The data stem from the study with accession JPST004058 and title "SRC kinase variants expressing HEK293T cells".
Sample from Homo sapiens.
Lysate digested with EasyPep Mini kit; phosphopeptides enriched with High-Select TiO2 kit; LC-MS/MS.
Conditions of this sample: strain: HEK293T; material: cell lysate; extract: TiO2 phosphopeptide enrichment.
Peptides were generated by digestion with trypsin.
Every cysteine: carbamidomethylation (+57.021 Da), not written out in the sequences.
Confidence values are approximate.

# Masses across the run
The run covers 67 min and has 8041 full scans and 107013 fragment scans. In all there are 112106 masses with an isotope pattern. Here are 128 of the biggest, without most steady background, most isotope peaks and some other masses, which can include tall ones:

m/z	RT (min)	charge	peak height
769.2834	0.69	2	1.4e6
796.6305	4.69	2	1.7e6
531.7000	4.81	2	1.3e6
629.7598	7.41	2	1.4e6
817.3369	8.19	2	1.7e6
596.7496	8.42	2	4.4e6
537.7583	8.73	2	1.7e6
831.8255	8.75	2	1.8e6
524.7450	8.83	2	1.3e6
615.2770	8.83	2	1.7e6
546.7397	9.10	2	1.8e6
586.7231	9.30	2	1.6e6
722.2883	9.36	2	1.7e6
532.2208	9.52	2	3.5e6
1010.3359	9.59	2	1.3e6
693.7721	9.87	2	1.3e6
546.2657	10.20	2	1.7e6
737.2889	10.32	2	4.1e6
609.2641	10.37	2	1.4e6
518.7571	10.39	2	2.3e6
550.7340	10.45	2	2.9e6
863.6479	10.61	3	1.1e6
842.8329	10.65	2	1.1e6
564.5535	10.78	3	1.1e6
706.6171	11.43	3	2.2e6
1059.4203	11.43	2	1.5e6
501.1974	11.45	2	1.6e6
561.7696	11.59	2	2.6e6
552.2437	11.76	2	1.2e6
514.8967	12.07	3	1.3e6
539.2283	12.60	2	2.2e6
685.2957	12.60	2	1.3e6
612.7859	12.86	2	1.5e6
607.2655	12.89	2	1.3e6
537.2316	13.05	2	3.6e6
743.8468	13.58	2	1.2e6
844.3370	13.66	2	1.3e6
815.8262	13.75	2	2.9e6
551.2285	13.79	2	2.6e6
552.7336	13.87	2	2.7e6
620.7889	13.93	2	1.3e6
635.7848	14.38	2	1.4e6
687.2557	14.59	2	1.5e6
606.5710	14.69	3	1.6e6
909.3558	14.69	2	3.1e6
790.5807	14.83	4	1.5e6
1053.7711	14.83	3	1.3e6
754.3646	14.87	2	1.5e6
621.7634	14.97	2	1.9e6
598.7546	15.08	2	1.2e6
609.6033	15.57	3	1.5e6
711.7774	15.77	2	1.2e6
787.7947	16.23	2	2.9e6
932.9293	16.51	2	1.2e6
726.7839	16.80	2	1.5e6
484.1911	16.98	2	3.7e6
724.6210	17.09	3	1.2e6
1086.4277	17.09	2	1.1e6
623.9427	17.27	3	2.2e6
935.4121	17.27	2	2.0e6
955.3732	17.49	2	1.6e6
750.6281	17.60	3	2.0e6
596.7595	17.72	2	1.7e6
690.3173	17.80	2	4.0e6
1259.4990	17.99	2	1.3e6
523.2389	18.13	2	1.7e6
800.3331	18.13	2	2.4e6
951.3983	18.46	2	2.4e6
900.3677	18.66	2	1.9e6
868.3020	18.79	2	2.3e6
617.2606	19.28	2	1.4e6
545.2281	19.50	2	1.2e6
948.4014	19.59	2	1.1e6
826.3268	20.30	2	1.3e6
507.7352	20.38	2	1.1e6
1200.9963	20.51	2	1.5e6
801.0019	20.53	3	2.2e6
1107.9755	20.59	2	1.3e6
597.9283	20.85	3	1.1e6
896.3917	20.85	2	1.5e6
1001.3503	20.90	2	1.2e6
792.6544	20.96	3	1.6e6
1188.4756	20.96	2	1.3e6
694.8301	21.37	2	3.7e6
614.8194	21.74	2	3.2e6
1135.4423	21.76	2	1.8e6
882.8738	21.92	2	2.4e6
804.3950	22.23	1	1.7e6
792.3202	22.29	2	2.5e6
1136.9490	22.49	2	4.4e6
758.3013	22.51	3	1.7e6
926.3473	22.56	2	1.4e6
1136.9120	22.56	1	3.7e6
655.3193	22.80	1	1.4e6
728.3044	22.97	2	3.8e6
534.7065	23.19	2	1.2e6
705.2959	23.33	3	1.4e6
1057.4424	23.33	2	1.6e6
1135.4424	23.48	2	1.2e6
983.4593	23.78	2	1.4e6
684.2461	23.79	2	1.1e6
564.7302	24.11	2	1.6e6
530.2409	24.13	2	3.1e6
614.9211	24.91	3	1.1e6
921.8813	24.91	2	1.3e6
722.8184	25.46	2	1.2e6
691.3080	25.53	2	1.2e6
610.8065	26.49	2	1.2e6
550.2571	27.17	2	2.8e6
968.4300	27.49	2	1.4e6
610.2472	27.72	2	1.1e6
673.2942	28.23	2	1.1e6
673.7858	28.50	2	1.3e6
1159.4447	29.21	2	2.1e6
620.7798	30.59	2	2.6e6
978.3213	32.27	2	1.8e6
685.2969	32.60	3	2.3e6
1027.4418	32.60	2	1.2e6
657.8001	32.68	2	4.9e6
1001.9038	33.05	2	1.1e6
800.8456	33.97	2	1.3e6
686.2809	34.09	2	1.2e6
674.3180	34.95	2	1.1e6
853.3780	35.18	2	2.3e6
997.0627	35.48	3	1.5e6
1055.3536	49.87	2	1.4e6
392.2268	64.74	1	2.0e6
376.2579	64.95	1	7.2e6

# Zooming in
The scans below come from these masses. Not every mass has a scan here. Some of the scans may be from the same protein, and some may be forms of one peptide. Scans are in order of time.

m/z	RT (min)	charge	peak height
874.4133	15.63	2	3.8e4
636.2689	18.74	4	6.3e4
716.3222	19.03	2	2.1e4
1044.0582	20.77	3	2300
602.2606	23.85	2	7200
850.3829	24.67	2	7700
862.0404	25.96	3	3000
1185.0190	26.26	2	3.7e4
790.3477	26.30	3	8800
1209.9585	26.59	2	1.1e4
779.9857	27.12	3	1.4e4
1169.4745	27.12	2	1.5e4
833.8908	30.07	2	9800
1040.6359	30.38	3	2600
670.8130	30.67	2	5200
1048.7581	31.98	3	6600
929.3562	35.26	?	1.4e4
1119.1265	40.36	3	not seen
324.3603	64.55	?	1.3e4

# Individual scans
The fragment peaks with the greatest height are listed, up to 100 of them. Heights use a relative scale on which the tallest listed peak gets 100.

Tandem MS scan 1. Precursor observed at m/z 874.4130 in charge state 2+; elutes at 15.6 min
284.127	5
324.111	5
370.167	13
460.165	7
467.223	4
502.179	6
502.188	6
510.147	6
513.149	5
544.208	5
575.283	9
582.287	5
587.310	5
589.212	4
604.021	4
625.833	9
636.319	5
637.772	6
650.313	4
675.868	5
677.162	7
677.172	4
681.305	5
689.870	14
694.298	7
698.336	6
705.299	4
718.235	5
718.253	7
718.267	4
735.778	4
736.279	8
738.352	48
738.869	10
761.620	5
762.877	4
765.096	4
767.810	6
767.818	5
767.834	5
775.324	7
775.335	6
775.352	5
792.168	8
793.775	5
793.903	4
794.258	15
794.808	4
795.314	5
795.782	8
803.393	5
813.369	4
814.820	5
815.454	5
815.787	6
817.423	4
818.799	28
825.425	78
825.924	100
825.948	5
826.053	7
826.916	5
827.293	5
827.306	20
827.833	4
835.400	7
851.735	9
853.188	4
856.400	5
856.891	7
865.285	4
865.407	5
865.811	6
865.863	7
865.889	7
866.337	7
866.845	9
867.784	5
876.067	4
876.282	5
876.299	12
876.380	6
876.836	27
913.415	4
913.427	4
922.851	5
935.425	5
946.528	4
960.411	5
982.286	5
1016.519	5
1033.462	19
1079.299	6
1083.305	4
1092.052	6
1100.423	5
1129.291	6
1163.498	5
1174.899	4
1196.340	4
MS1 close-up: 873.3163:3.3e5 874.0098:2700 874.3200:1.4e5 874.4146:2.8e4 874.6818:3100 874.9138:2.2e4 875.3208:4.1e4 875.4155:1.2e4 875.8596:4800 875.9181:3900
Leading candidate: GSQPPPAAESQSS(+79.97)LRR
Chance of being right: 0.50
Next best: GSQPPPAAESQS(+79.97)SLRR, probability 0.35
The doubt is over which residue is modified.
Protein: Band 4.1-like protein 2 (EPB41L2, O43491)
Peaks accounted for, taking the likeliest candidate:
b4 370.167
b5 467.223
y5-NH3 681.305
y5 698.336
y13++ 738.352
y7-H3PO4 815.454
p-H3PO4++ 825.425
p-H3PO4++ 13C 825.924
b9 835.400
p-H2O++ 865.407
p-NH3++ 865.889
y7 913.427
b11-NH3 1033.462

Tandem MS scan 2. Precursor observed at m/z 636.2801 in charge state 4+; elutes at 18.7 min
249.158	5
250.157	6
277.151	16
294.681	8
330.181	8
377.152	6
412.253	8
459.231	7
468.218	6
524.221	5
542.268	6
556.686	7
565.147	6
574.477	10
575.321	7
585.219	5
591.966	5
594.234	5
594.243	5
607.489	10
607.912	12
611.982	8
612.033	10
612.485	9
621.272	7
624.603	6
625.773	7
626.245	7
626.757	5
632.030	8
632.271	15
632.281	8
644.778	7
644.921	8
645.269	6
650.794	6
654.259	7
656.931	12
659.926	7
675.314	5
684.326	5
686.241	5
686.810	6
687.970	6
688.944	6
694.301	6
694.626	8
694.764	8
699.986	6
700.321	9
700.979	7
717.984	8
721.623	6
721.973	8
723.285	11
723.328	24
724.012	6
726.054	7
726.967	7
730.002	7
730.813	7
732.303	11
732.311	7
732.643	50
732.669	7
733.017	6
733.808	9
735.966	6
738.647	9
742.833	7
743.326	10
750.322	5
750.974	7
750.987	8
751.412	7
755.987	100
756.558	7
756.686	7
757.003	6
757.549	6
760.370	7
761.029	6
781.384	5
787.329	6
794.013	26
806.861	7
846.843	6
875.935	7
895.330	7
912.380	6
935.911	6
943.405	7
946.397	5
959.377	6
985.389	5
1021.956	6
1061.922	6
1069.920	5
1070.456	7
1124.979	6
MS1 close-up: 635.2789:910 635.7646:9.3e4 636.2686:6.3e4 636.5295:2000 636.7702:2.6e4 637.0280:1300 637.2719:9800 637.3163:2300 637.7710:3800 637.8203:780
Leading candidate: YLANIEQQHGNSGRNSESES(+79.97)NK
Chance of being right: 0.45
Next best: YLANIEQQHGNSGRNSES(+79.97)ESNK, probability 0.25; YLANIEQQHGNSGRNS(+79.97)ESESNK, probability 0.15
The doubt is over which residue is modified.
Protein: Nuclear pore complex protein Nup50 (NUP50, Q9UKX7)
Peaks accounted for, taking the likeliest candidate:
a2 249.158
b2 277.151
b3-H2O 330.181
internal-LANI 412.253
b5 575.321
y10++ 594.234
p-NH3++++ 632.030
p-NH3++++ 13C 632.281
y18+++ 694.301
y12++ 694.764
y13++ 723.285
y19+++ 732.311
y14-H3PO4++ 742.833
y20+++ 755.987
y15-H3PO4++ 806.861
y15-H2O++ 846.843
y20-NH3++ 1124.979

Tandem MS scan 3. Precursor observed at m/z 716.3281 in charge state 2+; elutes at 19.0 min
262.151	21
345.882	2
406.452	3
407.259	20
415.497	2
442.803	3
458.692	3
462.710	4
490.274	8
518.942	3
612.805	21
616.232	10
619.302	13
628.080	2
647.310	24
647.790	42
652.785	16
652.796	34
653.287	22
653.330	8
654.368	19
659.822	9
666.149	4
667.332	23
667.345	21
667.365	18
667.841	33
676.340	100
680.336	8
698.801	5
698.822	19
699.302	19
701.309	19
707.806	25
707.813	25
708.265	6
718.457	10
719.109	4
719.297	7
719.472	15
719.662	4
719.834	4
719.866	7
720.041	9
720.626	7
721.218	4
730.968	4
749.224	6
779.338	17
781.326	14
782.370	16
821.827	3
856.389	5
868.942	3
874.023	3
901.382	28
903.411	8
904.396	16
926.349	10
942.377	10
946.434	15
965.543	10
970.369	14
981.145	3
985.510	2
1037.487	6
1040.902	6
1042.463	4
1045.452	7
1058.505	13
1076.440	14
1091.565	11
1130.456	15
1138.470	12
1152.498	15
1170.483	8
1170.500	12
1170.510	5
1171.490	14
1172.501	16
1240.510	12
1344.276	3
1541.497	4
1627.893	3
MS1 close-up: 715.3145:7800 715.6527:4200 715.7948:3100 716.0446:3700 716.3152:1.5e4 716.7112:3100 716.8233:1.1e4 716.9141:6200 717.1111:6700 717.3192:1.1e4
Leading candidate: HRIY(+79.97)EYVESR
Chance of being right: 0.99
Next best: n/a
Protein: U4/U6 small nuclear ribonucleoprotein Prp31 (PRPF31, Q8WWY3)
Peaks accounted for:
y2 262.151
b3 407.259
y9++ 647.790
y5 653.330
p-H3PO4++ 667.332
p-NH3++ 707.813
b5 779.338
y6 782.370
b6 942.377
y8 1138.470
b8-H2O 1152.498
b8 1170.500
b9-NH3 1240.510

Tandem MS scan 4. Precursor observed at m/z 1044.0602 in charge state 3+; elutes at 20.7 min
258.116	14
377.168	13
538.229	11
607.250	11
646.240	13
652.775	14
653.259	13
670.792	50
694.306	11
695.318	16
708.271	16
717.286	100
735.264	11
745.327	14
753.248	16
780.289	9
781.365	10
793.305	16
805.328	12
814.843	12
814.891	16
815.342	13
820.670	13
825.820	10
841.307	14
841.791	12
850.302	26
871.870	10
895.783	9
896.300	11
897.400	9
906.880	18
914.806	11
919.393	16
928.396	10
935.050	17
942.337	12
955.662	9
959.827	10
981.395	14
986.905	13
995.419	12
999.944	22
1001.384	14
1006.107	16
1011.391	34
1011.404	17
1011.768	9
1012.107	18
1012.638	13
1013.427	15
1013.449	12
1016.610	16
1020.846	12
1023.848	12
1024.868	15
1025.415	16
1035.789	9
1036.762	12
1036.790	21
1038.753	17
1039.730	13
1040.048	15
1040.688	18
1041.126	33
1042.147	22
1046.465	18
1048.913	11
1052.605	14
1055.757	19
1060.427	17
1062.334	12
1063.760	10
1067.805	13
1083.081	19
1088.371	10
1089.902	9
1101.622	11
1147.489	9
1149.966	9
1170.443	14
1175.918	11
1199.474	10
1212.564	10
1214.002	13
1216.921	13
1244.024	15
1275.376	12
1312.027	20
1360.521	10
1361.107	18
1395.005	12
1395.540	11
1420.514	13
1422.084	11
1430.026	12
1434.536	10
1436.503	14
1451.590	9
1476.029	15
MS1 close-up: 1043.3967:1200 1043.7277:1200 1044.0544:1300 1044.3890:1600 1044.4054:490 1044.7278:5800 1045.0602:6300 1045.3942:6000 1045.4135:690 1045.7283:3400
Leading candidate: ASHPTAESSSEQGASEADIDSDSGY(+79.97)CS(+79.97)PK
Chance of being right: 0.40
Next best: ASHPTAESSSEQGASEADIDSDS(+79.97)GYCS(+79.97)PK, probability 0.20; ASHPTAESSSEQGASEADIDS(+79.97)DSGYCS(+79.97)PK, probability 0.15
The doubt is over which residue is modified.
Protein: Selenocysteine insertion sequence-binding protein 2-like (SECISBP2L, Q93073), if the peptide is right
Peaks accounted for, taking the likeliest candidate:
b14++ 670.792
b7 694.306
b17-H2O++ 805.328
b18++ 871.870
y15++ 895.783
b19-H2O++ 919.393
b19++ 928.396
y17++ 959.827
p-H3PO4+++ 1011.391
y18++ 1023.848
y19++ 1088.371
b24-H2O++ 1149.966
y10 1275.376
b26++ 1360.521
b27-H3PO4++ 1395.005

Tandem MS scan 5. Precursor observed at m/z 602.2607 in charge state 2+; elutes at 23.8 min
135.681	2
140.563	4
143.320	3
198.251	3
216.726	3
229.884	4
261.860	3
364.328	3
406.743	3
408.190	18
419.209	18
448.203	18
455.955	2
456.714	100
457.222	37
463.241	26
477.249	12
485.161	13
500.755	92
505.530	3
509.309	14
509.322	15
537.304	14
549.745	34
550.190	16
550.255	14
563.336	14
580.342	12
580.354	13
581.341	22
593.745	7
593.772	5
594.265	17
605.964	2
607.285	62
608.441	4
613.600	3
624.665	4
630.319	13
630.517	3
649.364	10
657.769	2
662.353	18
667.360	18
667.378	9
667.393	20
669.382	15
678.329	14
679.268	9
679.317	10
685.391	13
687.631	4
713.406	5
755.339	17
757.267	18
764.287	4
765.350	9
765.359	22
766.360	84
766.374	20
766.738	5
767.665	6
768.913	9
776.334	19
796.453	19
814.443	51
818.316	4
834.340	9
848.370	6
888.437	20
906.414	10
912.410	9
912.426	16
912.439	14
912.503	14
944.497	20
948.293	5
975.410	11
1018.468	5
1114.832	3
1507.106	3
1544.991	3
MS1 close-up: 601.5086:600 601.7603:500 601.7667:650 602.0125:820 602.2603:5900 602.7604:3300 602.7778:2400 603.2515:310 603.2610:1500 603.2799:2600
Leading candidate: NGSPPPGAPS(+79.97)SR
Chance of being right: 0.45
Next best: NGS(+79.97)PPPGAPSSR, probability 0.20; NGSPPPGAPSS(+79.97)R, probability 0.20
The doubt is over which residue is modified.
Protein: TSC22 domain family protein 4 (TSC22D4, Q9Y3Q8)
Peaks accounted for, taking the likeliest candidate:
b6 550.255
p-NH3++ 593.745
b7 607.285
b8 678.329
y8 848.370

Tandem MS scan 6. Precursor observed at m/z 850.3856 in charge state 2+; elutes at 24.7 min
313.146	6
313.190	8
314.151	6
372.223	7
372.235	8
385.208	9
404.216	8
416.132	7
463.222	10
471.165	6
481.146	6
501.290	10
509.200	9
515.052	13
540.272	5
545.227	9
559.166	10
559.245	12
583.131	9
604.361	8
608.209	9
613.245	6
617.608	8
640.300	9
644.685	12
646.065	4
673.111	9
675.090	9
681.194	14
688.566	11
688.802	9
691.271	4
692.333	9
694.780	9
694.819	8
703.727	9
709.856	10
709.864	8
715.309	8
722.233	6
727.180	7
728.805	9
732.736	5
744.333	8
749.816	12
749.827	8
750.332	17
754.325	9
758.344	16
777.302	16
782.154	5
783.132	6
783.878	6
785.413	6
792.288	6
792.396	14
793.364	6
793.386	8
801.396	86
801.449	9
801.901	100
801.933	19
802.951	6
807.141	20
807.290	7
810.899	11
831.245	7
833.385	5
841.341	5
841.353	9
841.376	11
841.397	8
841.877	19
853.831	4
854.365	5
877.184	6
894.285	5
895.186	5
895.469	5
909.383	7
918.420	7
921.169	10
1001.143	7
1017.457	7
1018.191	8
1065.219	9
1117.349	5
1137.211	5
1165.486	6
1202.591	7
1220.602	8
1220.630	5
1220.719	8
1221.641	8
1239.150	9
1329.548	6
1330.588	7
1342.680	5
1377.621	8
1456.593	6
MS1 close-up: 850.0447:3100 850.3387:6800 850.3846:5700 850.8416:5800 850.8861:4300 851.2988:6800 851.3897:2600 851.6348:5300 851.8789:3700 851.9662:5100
Leading candidate: SPQS(+79.97)PGGNICHLGAPK
Chance of being right: 0.60
Next best: S(+79.97)PQSPGGNICHLGAPK, probability 0.30
The doubt is over which residue is modified.
Protein: Zinc finger protein 576 (ZNF576, Q9H609)
Peaks accounted for, taking the likeliest candidate:
b3 313.146
y4 372.223
b11-H3PO4++ 559.245
b14++ 728.805
y14-NH3++ 749.827
y14++ 758.344
p-H3PO4++ 801.396
p-H3PO4++ 13C 801.901
p-H2O++ 841.376
p-NH3++ 841.877
y8 895.469
y12 1220.630
b14 1456.593

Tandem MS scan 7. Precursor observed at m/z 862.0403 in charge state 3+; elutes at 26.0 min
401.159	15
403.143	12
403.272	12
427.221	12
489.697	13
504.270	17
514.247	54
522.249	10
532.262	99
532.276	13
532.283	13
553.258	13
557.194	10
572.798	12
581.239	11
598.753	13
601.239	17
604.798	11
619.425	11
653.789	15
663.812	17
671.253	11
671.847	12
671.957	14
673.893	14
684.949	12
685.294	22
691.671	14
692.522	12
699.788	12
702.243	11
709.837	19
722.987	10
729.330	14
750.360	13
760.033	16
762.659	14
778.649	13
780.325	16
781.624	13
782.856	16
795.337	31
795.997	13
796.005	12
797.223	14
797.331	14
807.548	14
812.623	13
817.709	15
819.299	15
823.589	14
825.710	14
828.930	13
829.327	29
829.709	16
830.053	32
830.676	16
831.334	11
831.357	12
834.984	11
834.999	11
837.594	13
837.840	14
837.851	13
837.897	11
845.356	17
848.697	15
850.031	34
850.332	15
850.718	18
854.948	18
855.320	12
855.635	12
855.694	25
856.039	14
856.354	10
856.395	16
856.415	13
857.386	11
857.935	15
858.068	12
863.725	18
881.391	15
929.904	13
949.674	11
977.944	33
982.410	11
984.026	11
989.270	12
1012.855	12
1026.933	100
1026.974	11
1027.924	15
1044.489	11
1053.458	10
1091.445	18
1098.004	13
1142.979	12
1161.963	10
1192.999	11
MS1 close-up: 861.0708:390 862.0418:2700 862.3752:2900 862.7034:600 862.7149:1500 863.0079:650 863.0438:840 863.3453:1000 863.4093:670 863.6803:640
Leading candidate: LSTTEPSDDDTVS(+79.97)LHSQVSESNR
Chance of being right: 0.25
Next best: LSTTEPSDDDT(+79.97)VSLHSQVSESNR, probability 0.10; LSTTEPSDDDTVSLHS(+79.97)QVSESNR, probability 0.10; LSTTEPS(+79.97)DDDTVSLHSQVSESNR, probability 0.05
The doubt is over which residue is modified.
Protein: Leucine-rich repeat and calponin homology domain-containing protein 2 (LRCH2, Q5VUJ6), if the peptide is right
Peaks accounted for, taking the likeliest candidate:
a5 504.270
b5-H2O 514.247
y9++ 522.249
b5 532.262
y21+++ 795.337
b8 831.357
p-H2O+++ 856.039
p-NH3+++ 856.354
y18-H3PO4++ 977.944
y18++ 1026.933
y19++ 1091.445

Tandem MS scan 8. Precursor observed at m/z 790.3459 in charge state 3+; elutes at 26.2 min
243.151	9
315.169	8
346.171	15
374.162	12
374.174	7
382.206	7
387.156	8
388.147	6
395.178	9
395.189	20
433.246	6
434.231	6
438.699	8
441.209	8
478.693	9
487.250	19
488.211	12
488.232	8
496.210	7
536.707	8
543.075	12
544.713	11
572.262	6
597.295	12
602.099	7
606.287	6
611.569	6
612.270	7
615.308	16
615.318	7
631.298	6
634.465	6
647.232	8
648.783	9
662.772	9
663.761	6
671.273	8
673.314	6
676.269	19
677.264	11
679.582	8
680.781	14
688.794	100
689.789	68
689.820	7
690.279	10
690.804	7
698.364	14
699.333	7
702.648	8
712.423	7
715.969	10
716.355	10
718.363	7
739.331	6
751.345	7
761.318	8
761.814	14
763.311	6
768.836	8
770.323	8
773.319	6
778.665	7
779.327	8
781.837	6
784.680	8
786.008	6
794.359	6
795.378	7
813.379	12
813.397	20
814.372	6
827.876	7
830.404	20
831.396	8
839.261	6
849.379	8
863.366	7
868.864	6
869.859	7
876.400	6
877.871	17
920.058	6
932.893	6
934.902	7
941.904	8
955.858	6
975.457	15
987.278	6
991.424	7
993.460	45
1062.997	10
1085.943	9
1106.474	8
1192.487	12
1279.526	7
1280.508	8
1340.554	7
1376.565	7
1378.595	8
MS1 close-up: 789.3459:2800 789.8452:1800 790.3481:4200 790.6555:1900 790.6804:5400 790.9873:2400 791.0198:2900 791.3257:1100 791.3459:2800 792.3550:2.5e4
Leading candidate: SSAQLQTNYPSSDNSLY(+79.97)TNAK
Chance of being right: 0.98
Next best: n/a
Protein: Isoform 2 of Protein max (MAX, P61244-2) (or a close relative)
Peaks accounted for:
y3-NH3 315.169
a4 346.171
b4 374.162
y6++ 395.178
y4 433.246
y7++ 438.699
b5 487.250
y9-NH3++ 544.713
b6-H2O 597.295
b6 615.308
y5 676.269
y12++ 688.794
b7-NH3 699.333
b7 716.355
y13-H2O++ 761.318
y13-NH3++ 761.814
y13++ 770.323
p-NH3+++ 784.680
b8-NH3 813.379
b8 830.404
y15-H2O++ 868.864
y7 876.400
y15++ 877.871
y16-H2O++ 932.893
y16++ 941.904
b9-H2O 975.457
b9 993.460
y10 1192.487
y11 1279.526
y12 1376.565

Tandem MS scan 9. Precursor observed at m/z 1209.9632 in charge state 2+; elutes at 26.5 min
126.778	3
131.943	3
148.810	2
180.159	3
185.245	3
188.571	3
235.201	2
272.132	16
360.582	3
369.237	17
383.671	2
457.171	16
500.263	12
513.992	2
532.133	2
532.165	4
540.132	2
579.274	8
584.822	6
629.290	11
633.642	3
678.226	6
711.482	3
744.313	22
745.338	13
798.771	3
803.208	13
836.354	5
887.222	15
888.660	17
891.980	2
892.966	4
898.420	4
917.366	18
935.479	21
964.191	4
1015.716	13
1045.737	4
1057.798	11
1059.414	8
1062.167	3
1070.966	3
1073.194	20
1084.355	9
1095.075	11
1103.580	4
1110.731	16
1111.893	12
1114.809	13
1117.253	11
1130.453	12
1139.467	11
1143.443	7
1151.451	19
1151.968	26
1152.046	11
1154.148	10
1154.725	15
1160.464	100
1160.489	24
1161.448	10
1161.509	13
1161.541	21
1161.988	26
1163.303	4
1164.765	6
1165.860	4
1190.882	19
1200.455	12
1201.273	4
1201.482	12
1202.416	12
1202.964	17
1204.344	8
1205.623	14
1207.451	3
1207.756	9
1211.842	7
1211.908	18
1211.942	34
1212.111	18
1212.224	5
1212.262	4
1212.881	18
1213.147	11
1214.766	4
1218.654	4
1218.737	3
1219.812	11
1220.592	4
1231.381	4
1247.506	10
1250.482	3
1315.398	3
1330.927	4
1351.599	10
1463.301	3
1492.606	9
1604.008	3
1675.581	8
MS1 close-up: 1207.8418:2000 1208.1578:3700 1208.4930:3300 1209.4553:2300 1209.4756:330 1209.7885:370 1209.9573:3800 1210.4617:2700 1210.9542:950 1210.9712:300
Leading candidate: no reliable match

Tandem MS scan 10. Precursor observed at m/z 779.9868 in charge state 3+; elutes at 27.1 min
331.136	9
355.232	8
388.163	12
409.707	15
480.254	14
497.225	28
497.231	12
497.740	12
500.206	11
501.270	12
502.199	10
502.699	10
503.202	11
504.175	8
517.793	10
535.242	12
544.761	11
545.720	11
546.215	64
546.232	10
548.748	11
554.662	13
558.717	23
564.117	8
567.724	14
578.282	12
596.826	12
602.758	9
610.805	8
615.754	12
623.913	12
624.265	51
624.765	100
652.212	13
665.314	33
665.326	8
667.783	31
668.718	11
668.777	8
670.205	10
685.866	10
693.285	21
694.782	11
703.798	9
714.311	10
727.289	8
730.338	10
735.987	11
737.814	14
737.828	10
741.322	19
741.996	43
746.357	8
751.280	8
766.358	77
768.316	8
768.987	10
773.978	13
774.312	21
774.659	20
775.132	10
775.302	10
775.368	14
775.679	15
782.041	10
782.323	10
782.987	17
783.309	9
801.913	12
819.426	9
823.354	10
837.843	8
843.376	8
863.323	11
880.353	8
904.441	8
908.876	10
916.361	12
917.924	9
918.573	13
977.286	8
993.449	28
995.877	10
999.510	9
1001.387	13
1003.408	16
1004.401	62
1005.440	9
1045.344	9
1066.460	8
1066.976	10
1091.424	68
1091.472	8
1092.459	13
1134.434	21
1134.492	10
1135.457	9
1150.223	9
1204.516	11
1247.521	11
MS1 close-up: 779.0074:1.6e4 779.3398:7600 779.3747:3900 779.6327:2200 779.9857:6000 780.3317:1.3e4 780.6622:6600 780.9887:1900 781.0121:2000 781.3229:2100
Leading candidate: RDDIEDGDSMISS(+79.97)ATSDTGSAK
Chance of being right: 0.85
Next best: n/a
Protein: Protein polybromo-1 (PBRM1, Q86U86)
Peaks accounted for:
y11-H3PO4++ 497.225
b9++ 502.199
y10++ 502.699
y10++ 13C 503.202
y11++ 546.215
b10-H2O++ 558.717
b10++ 567.724
y6 578.282
y12++ 602.758
b11-NH3++ 615.754
b11++ 624.265
y7 665.314
b12++ 667.783
b6-NH3 727.289
b14-H3PO4++ 737.814
b13++ 751.280
y8 766.358
p-H2O+++ 773.978
p-NH3+++ 774.312
b8 916.361
y11-H3PO4 993.449
b9 1003.408
y10 1004.401
y11 1091.424
b10 1134.434
y12 1204.516
b11 1247.521

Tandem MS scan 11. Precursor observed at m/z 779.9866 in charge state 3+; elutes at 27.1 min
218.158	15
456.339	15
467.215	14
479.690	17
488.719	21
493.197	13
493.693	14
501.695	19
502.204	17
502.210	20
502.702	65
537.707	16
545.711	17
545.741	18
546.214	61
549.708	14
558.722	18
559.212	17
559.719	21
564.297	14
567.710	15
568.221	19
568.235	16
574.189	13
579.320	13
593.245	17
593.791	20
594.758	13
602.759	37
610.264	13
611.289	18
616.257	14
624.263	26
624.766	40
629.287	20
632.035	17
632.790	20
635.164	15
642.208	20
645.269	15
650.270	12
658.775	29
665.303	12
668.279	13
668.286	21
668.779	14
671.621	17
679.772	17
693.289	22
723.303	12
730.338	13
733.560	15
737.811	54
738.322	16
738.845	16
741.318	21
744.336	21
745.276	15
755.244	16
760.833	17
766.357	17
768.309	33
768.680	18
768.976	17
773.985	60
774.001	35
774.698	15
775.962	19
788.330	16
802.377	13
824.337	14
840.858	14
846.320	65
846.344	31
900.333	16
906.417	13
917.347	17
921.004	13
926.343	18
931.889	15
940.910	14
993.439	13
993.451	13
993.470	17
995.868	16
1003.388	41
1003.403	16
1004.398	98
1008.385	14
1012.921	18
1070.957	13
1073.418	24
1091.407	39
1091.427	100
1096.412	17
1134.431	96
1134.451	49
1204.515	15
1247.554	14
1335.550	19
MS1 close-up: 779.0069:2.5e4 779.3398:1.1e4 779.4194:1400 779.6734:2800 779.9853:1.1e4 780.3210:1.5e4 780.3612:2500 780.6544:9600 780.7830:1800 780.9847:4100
Leading candidate: RDDIEDGDSMISSATS(+79.97)DTGSAK
Chance of being right: 0.35
Next best: RDDIEDGDSMISSATSDT(+79.97)GSAK, probability 0.20; RDDIEDGDSMISSAT(+79.97)SDTGSAK, probability 0.15; RDDIEDGDSMISSATSDTGS(+79.97)AK, probability 0.10
The doubt is over which residue is modified.
Protein: Protein polybromo-1 (PBRM1, Q86U86), if the peptide is right
Peaks accounted for, taking the likeliest candidate:
b9-H2O++ 493.197
b9-NH3++ 493.693
b9++ 502.204
y10++ 502.702
y11-NH3++ 537.707
y11++ 546.214
b10-H2O++ 558.722
b10-NH3++ 559.212
b10-NH3++ 13C 559.719
y12++ 602.759
b5-H2O 611.289
b11++ 624.263
b5 629.287
b12-H2O++ 658.775
y13++ 668.279
y13++ 13C 668.779
b14-H2O++ 737.811
y7 745.276
p-H2O+++ 773.985
b15-H2O++ 788.330
y8 846.320
y9-NH3 900.333
y10-H3PO4 906.417
y9 917.347
y11-H3PO4 993.451
b9 1003.403
y10 1004.398
b19-H2O++ 1008.385
y11-H2O 1073.418
y11 1091.427
b21++ 1096.412
b10 1134.431
y12 1204.515
y13 1335.550

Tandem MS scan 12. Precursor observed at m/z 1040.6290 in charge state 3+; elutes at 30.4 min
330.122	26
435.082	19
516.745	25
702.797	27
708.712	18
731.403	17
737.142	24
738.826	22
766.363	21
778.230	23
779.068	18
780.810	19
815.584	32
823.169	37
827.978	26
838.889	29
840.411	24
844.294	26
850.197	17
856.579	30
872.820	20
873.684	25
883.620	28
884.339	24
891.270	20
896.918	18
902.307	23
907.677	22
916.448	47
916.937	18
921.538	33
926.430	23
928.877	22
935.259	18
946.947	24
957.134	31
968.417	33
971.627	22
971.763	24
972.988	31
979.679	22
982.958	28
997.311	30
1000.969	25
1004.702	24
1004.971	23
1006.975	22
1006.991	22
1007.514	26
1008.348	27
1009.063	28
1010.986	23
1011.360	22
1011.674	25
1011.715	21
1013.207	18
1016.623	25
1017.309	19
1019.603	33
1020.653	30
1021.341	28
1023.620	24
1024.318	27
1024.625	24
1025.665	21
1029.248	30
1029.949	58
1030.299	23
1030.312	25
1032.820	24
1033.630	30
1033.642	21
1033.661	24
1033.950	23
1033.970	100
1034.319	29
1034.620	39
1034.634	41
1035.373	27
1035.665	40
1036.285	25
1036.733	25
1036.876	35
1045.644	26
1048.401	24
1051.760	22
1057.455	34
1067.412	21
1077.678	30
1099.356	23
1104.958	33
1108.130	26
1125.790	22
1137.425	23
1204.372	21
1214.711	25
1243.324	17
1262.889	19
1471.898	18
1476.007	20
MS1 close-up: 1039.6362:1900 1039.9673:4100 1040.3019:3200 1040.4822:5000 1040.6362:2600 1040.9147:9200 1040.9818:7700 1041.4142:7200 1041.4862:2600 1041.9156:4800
Leading candidate: no peptide assigned

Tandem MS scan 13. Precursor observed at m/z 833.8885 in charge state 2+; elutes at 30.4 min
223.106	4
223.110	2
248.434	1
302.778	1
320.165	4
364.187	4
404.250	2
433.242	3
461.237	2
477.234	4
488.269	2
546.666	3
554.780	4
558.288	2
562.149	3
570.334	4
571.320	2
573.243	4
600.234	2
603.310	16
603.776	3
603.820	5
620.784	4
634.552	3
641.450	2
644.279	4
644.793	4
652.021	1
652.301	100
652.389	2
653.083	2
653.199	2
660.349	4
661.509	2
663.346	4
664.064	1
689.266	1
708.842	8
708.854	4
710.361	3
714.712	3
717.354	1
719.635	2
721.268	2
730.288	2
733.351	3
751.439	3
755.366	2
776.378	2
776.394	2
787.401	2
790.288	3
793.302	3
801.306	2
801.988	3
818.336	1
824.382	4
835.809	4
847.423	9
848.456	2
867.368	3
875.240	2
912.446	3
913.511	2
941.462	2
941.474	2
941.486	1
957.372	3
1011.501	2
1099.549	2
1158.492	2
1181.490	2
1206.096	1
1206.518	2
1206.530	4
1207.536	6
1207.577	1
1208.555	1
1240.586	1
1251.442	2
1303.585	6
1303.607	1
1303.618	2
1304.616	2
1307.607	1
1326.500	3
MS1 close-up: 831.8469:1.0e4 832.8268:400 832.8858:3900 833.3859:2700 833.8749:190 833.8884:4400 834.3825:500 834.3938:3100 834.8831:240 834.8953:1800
Leading candidate: SYLPPPEQPS(+79.97)SGSLK
Chance of being right: 0.55
Next best: SYLPPPEQPSS(+79.97)GSLK, probability 0.25; SYLPPPEQPSSGS(+79.97)LK, probability 0.05
The doubt is over which residue is modified.
Protein: RNA-binding protein 26 (RBM26, Q5T8P6)
Peaks accounted for, taking the likeliest candidate:
a2 223.106
b3 364.187
y4 404.250
a4 433.242
b4 461.237
y11-H3PO4++ 554.780
b5 558.288
y12-H3PO4++ 603.310
y11++ 603.776
y12++ 652.301
y13++ 708.842
b8 912.446
y10-H3PO4 1011.501
b10-H2O 1158.492
y11 1206.530
y12 1303.585

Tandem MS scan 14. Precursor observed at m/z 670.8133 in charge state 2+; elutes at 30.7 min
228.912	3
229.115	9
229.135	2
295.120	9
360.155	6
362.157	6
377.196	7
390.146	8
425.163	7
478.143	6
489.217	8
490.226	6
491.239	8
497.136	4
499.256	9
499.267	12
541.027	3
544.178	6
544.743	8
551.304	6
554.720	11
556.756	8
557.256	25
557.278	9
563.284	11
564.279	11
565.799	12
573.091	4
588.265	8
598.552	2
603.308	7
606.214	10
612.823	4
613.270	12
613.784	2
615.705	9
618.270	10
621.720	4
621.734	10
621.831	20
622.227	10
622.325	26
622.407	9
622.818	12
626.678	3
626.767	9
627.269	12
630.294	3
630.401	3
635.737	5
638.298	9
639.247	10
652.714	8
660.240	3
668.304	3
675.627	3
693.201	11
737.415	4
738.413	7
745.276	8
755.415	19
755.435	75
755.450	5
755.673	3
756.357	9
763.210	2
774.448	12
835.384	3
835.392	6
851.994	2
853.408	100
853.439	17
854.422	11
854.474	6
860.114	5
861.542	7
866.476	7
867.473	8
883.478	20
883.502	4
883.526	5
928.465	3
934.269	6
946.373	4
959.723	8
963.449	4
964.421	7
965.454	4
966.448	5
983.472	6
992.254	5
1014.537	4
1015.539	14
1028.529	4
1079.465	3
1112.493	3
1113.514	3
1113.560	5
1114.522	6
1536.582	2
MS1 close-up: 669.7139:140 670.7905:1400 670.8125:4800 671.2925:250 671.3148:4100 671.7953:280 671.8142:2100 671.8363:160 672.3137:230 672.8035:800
Leading candidate: VEMQPTELVS(+79.97)K
Chance of being right: 0.80
Next best: VEMQPT(+79.97)ELVSK, probability 0.05
The doubt is over which residue is modified.
Protein: Band 4.1-like protein 2 (EPB41L2, O43491)
Peaks accounted for, taking the likeliest candidate:
b2 229.115
b3 360.155
y8++ 491.239
y9++ 556.756
p-H3PO4++ 621.831
b6-H2O 668.304
y7-H3PO4 755.435
y6 756.357
y7-H2O 835.392
y7 853.408
y8-H3PO4 883.478
y8-H2O 963.449
y8-NH3 964.421
y9-H3PO4 1014.537
y9 1112.493

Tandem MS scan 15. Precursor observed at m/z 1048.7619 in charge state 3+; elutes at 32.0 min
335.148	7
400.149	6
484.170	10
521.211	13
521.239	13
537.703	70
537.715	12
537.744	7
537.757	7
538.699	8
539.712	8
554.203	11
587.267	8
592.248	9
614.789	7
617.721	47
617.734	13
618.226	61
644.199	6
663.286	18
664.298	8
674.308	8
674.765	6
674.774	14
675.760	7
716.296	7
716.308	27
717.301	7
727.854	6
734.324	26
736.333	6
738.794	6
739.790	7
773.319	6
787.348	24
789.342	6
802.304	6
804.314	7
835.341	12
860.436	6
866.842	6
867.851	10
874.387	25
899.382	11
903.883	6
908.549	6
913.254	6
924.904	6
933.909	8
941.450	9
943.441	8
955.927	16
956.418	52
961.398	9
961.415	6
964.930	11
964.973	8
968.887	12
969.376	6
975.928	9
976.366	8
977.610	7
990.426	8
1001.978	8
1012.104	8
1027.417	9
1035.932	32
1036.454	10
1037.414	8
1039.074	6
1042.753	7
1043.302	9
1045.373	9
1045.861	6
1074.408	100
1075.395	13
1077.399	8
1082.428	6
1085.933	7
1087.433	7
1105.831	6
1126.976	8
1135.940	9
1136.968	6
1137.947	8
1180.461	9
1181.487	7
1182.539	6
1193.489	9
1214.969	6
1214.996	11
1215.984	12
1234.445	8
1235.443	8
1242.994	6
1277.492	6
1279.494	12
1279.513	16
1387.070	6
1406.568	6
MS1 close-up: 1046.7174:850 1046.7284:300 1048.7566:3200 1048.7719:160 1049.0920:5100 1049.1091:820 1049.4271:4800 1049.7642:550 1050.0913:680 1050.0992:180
Leading candidate: SGLDDVEASSSYSNEQQLCPY(+79.97)AAAGECR
Chance of being right: 0.90
Next best: n/a
Protein: E3 ubiquitin-protein ligase makorin-2 (MKRN2, Q9H000)
Peaks accounted for:
y2 335.148
y4 521.211
y9++ 537.703
internal-PY(+79.97)AAA 554.203
b6 587.267
y5 592.248
y10++ 617.721
y10++ 13C 618.226
y6 663.286
b7 716.308
y7-NH3 717.301
y7 734.324
b8 787.348
y14++ 866.842
b9 874.387
b10 961.415
p-H2O+++ 1042.753
y9 1074.408
y19++ 1135.940
b12-H2O 1193.489
y21++ 1214.969
y10 1234.445
y10 13C 1235.443
y22++ 1279.494

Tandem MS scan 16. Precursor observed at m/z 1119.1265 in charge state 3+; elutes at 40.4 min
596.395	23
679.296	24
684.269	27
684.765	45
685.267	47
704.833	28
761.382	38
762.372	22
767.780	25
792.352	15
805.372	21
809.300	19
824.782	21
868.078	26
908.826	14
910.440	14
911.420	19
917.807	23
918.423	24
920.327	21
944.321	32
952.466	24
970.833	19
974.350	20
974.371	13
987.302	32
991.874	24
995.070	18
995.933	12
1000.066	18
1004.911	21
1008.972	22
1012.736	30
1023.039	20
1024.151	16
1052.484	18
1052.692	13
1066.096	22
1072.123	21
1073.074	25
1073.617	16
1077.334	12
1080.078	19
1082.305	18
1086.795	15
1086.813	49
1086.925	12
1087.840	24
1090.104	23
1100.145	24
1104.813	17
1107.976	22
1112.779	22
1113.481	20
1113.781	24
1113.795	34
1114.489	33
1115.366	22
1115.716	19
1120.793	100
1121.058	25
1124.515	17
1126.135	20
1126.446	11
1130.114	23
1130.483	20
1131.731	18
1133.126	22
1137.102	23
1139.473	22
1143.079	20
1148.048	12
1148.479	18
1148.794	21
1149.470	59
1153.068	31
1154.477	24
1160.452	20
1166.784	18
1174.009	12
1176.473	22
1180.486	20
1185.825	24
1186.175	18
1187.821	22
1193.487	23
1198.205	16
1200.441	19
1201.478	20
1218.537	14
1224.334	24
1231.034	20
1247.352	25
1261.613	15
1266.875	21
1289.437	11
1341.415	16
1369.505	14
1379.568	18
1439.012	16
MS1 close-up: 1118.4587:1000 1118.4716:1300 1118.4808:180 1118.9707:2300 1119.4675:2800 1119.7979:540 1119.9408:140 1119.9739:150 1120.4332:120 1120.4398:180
Leading candidate: DIDHETVVEEQIIGENS(+79.97)PPDYS(+79.97)EYMTGK
Chance of being right: 0.15
Next best: DIDHETVVEEQIIGENS(+79.97)PPDY(+79.97)SEYMTGK, probability 0.10; DIDHETVVEEQIIGENSPPDY(+79.97)SEY(+79.97)MTGK, probability 0.10; DIDHETVVEEQIIGENSPPDY(+79.97)S(+79.97)EYMTGK, probability 0.10
The doubt is over which residue is modified.
Protein: Transcriptional repressor protein YY1 (YY1, P25490), if the peptide is right
Peaks accounted for, taking the likeliest candidate:
y11++ 684.269
b12++ 704.833
b13++ 761.382
b7-H2O 792.352
y13++ 824.782
y15-H2O++ 908.826
b16++ 911.420
y15++ 917.807
y16++ 974.350
b21++ 1231.034

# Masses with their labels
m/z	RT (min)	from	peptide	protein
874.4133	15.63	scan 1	GSQPPPAAESQSS(+79.97)LRR (site uncertain)	EPB41L2
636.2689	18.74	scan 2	YLANIEQQHGNSGRNSESES(+79.97)NK (site uncertain)	NUP50
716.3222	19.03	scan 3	HRIY(+79.97)EYVESR	PRPF31
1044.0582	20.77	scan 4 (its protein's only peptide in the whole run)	ASHPTAESSSEQGASEADIDSDSGY(+79.97)CS(+79.97)PK (only a guess)	SECISBP2L, if the peptide is right (rests on one peptide)
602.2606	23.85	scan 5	NGSPPPGAPS(+79.97)SR (site uncertain)	TSC22D4
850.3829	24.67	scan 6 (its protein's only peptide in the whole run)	SPQS(+79.97)PGGNICHLGAPK (site uncertain)	ZNF576 (rests on one peptide)
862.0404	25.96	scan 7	LSTTEPSDDDTVS(+79.97)LHSQVSESNR (only a guess)	LRCH2, if the peptide is right
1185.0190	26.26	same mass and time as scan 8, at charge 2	SSAQLQTNYPSSDNSLY(+79.97)TNAK	MAX (or a close relative)
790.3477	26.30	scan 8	SSAQLQTNYPSSDNSLY(+79.97)TNAK	MAX (or a close relative)
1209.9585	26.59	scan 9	unassigned	-
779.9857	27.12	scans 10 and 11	RDDIEDGDSMISS(+79.97)ATSDTGSAK	PBRM1
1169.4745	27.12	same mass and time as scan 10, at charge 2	RDDIEDGDSMISS(+79.97)ATSDTGSAK	PBRM1
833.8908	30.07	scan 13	SYLPPPEQPS(+79.97)SGSLK (site uncertain)	RBM26
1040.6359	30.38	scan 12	unassigned	-
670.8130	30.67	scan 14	VEMQPTELVS(+79.97)K (site uncertain)	EPB41L2
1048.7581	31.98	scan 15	SGLDDVEASSSYSNEQQLCPY(+79.97)AAAGECR	MKRN2
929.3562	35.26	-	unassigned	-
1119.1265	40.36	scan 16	DIDHETVVEEQIIGENS(+79.97)PPDYS(+79.97)EYMTGK (only a guess)	YY1, if the peptide is right
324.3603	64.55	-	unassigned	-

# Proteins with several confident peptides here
- Scans 1 and 14: 2 peptides of Band 4.1-like protein 2 (EPB41L2, O43491). These scans cover residues 46-61 and 161-171 of its 1005 residues.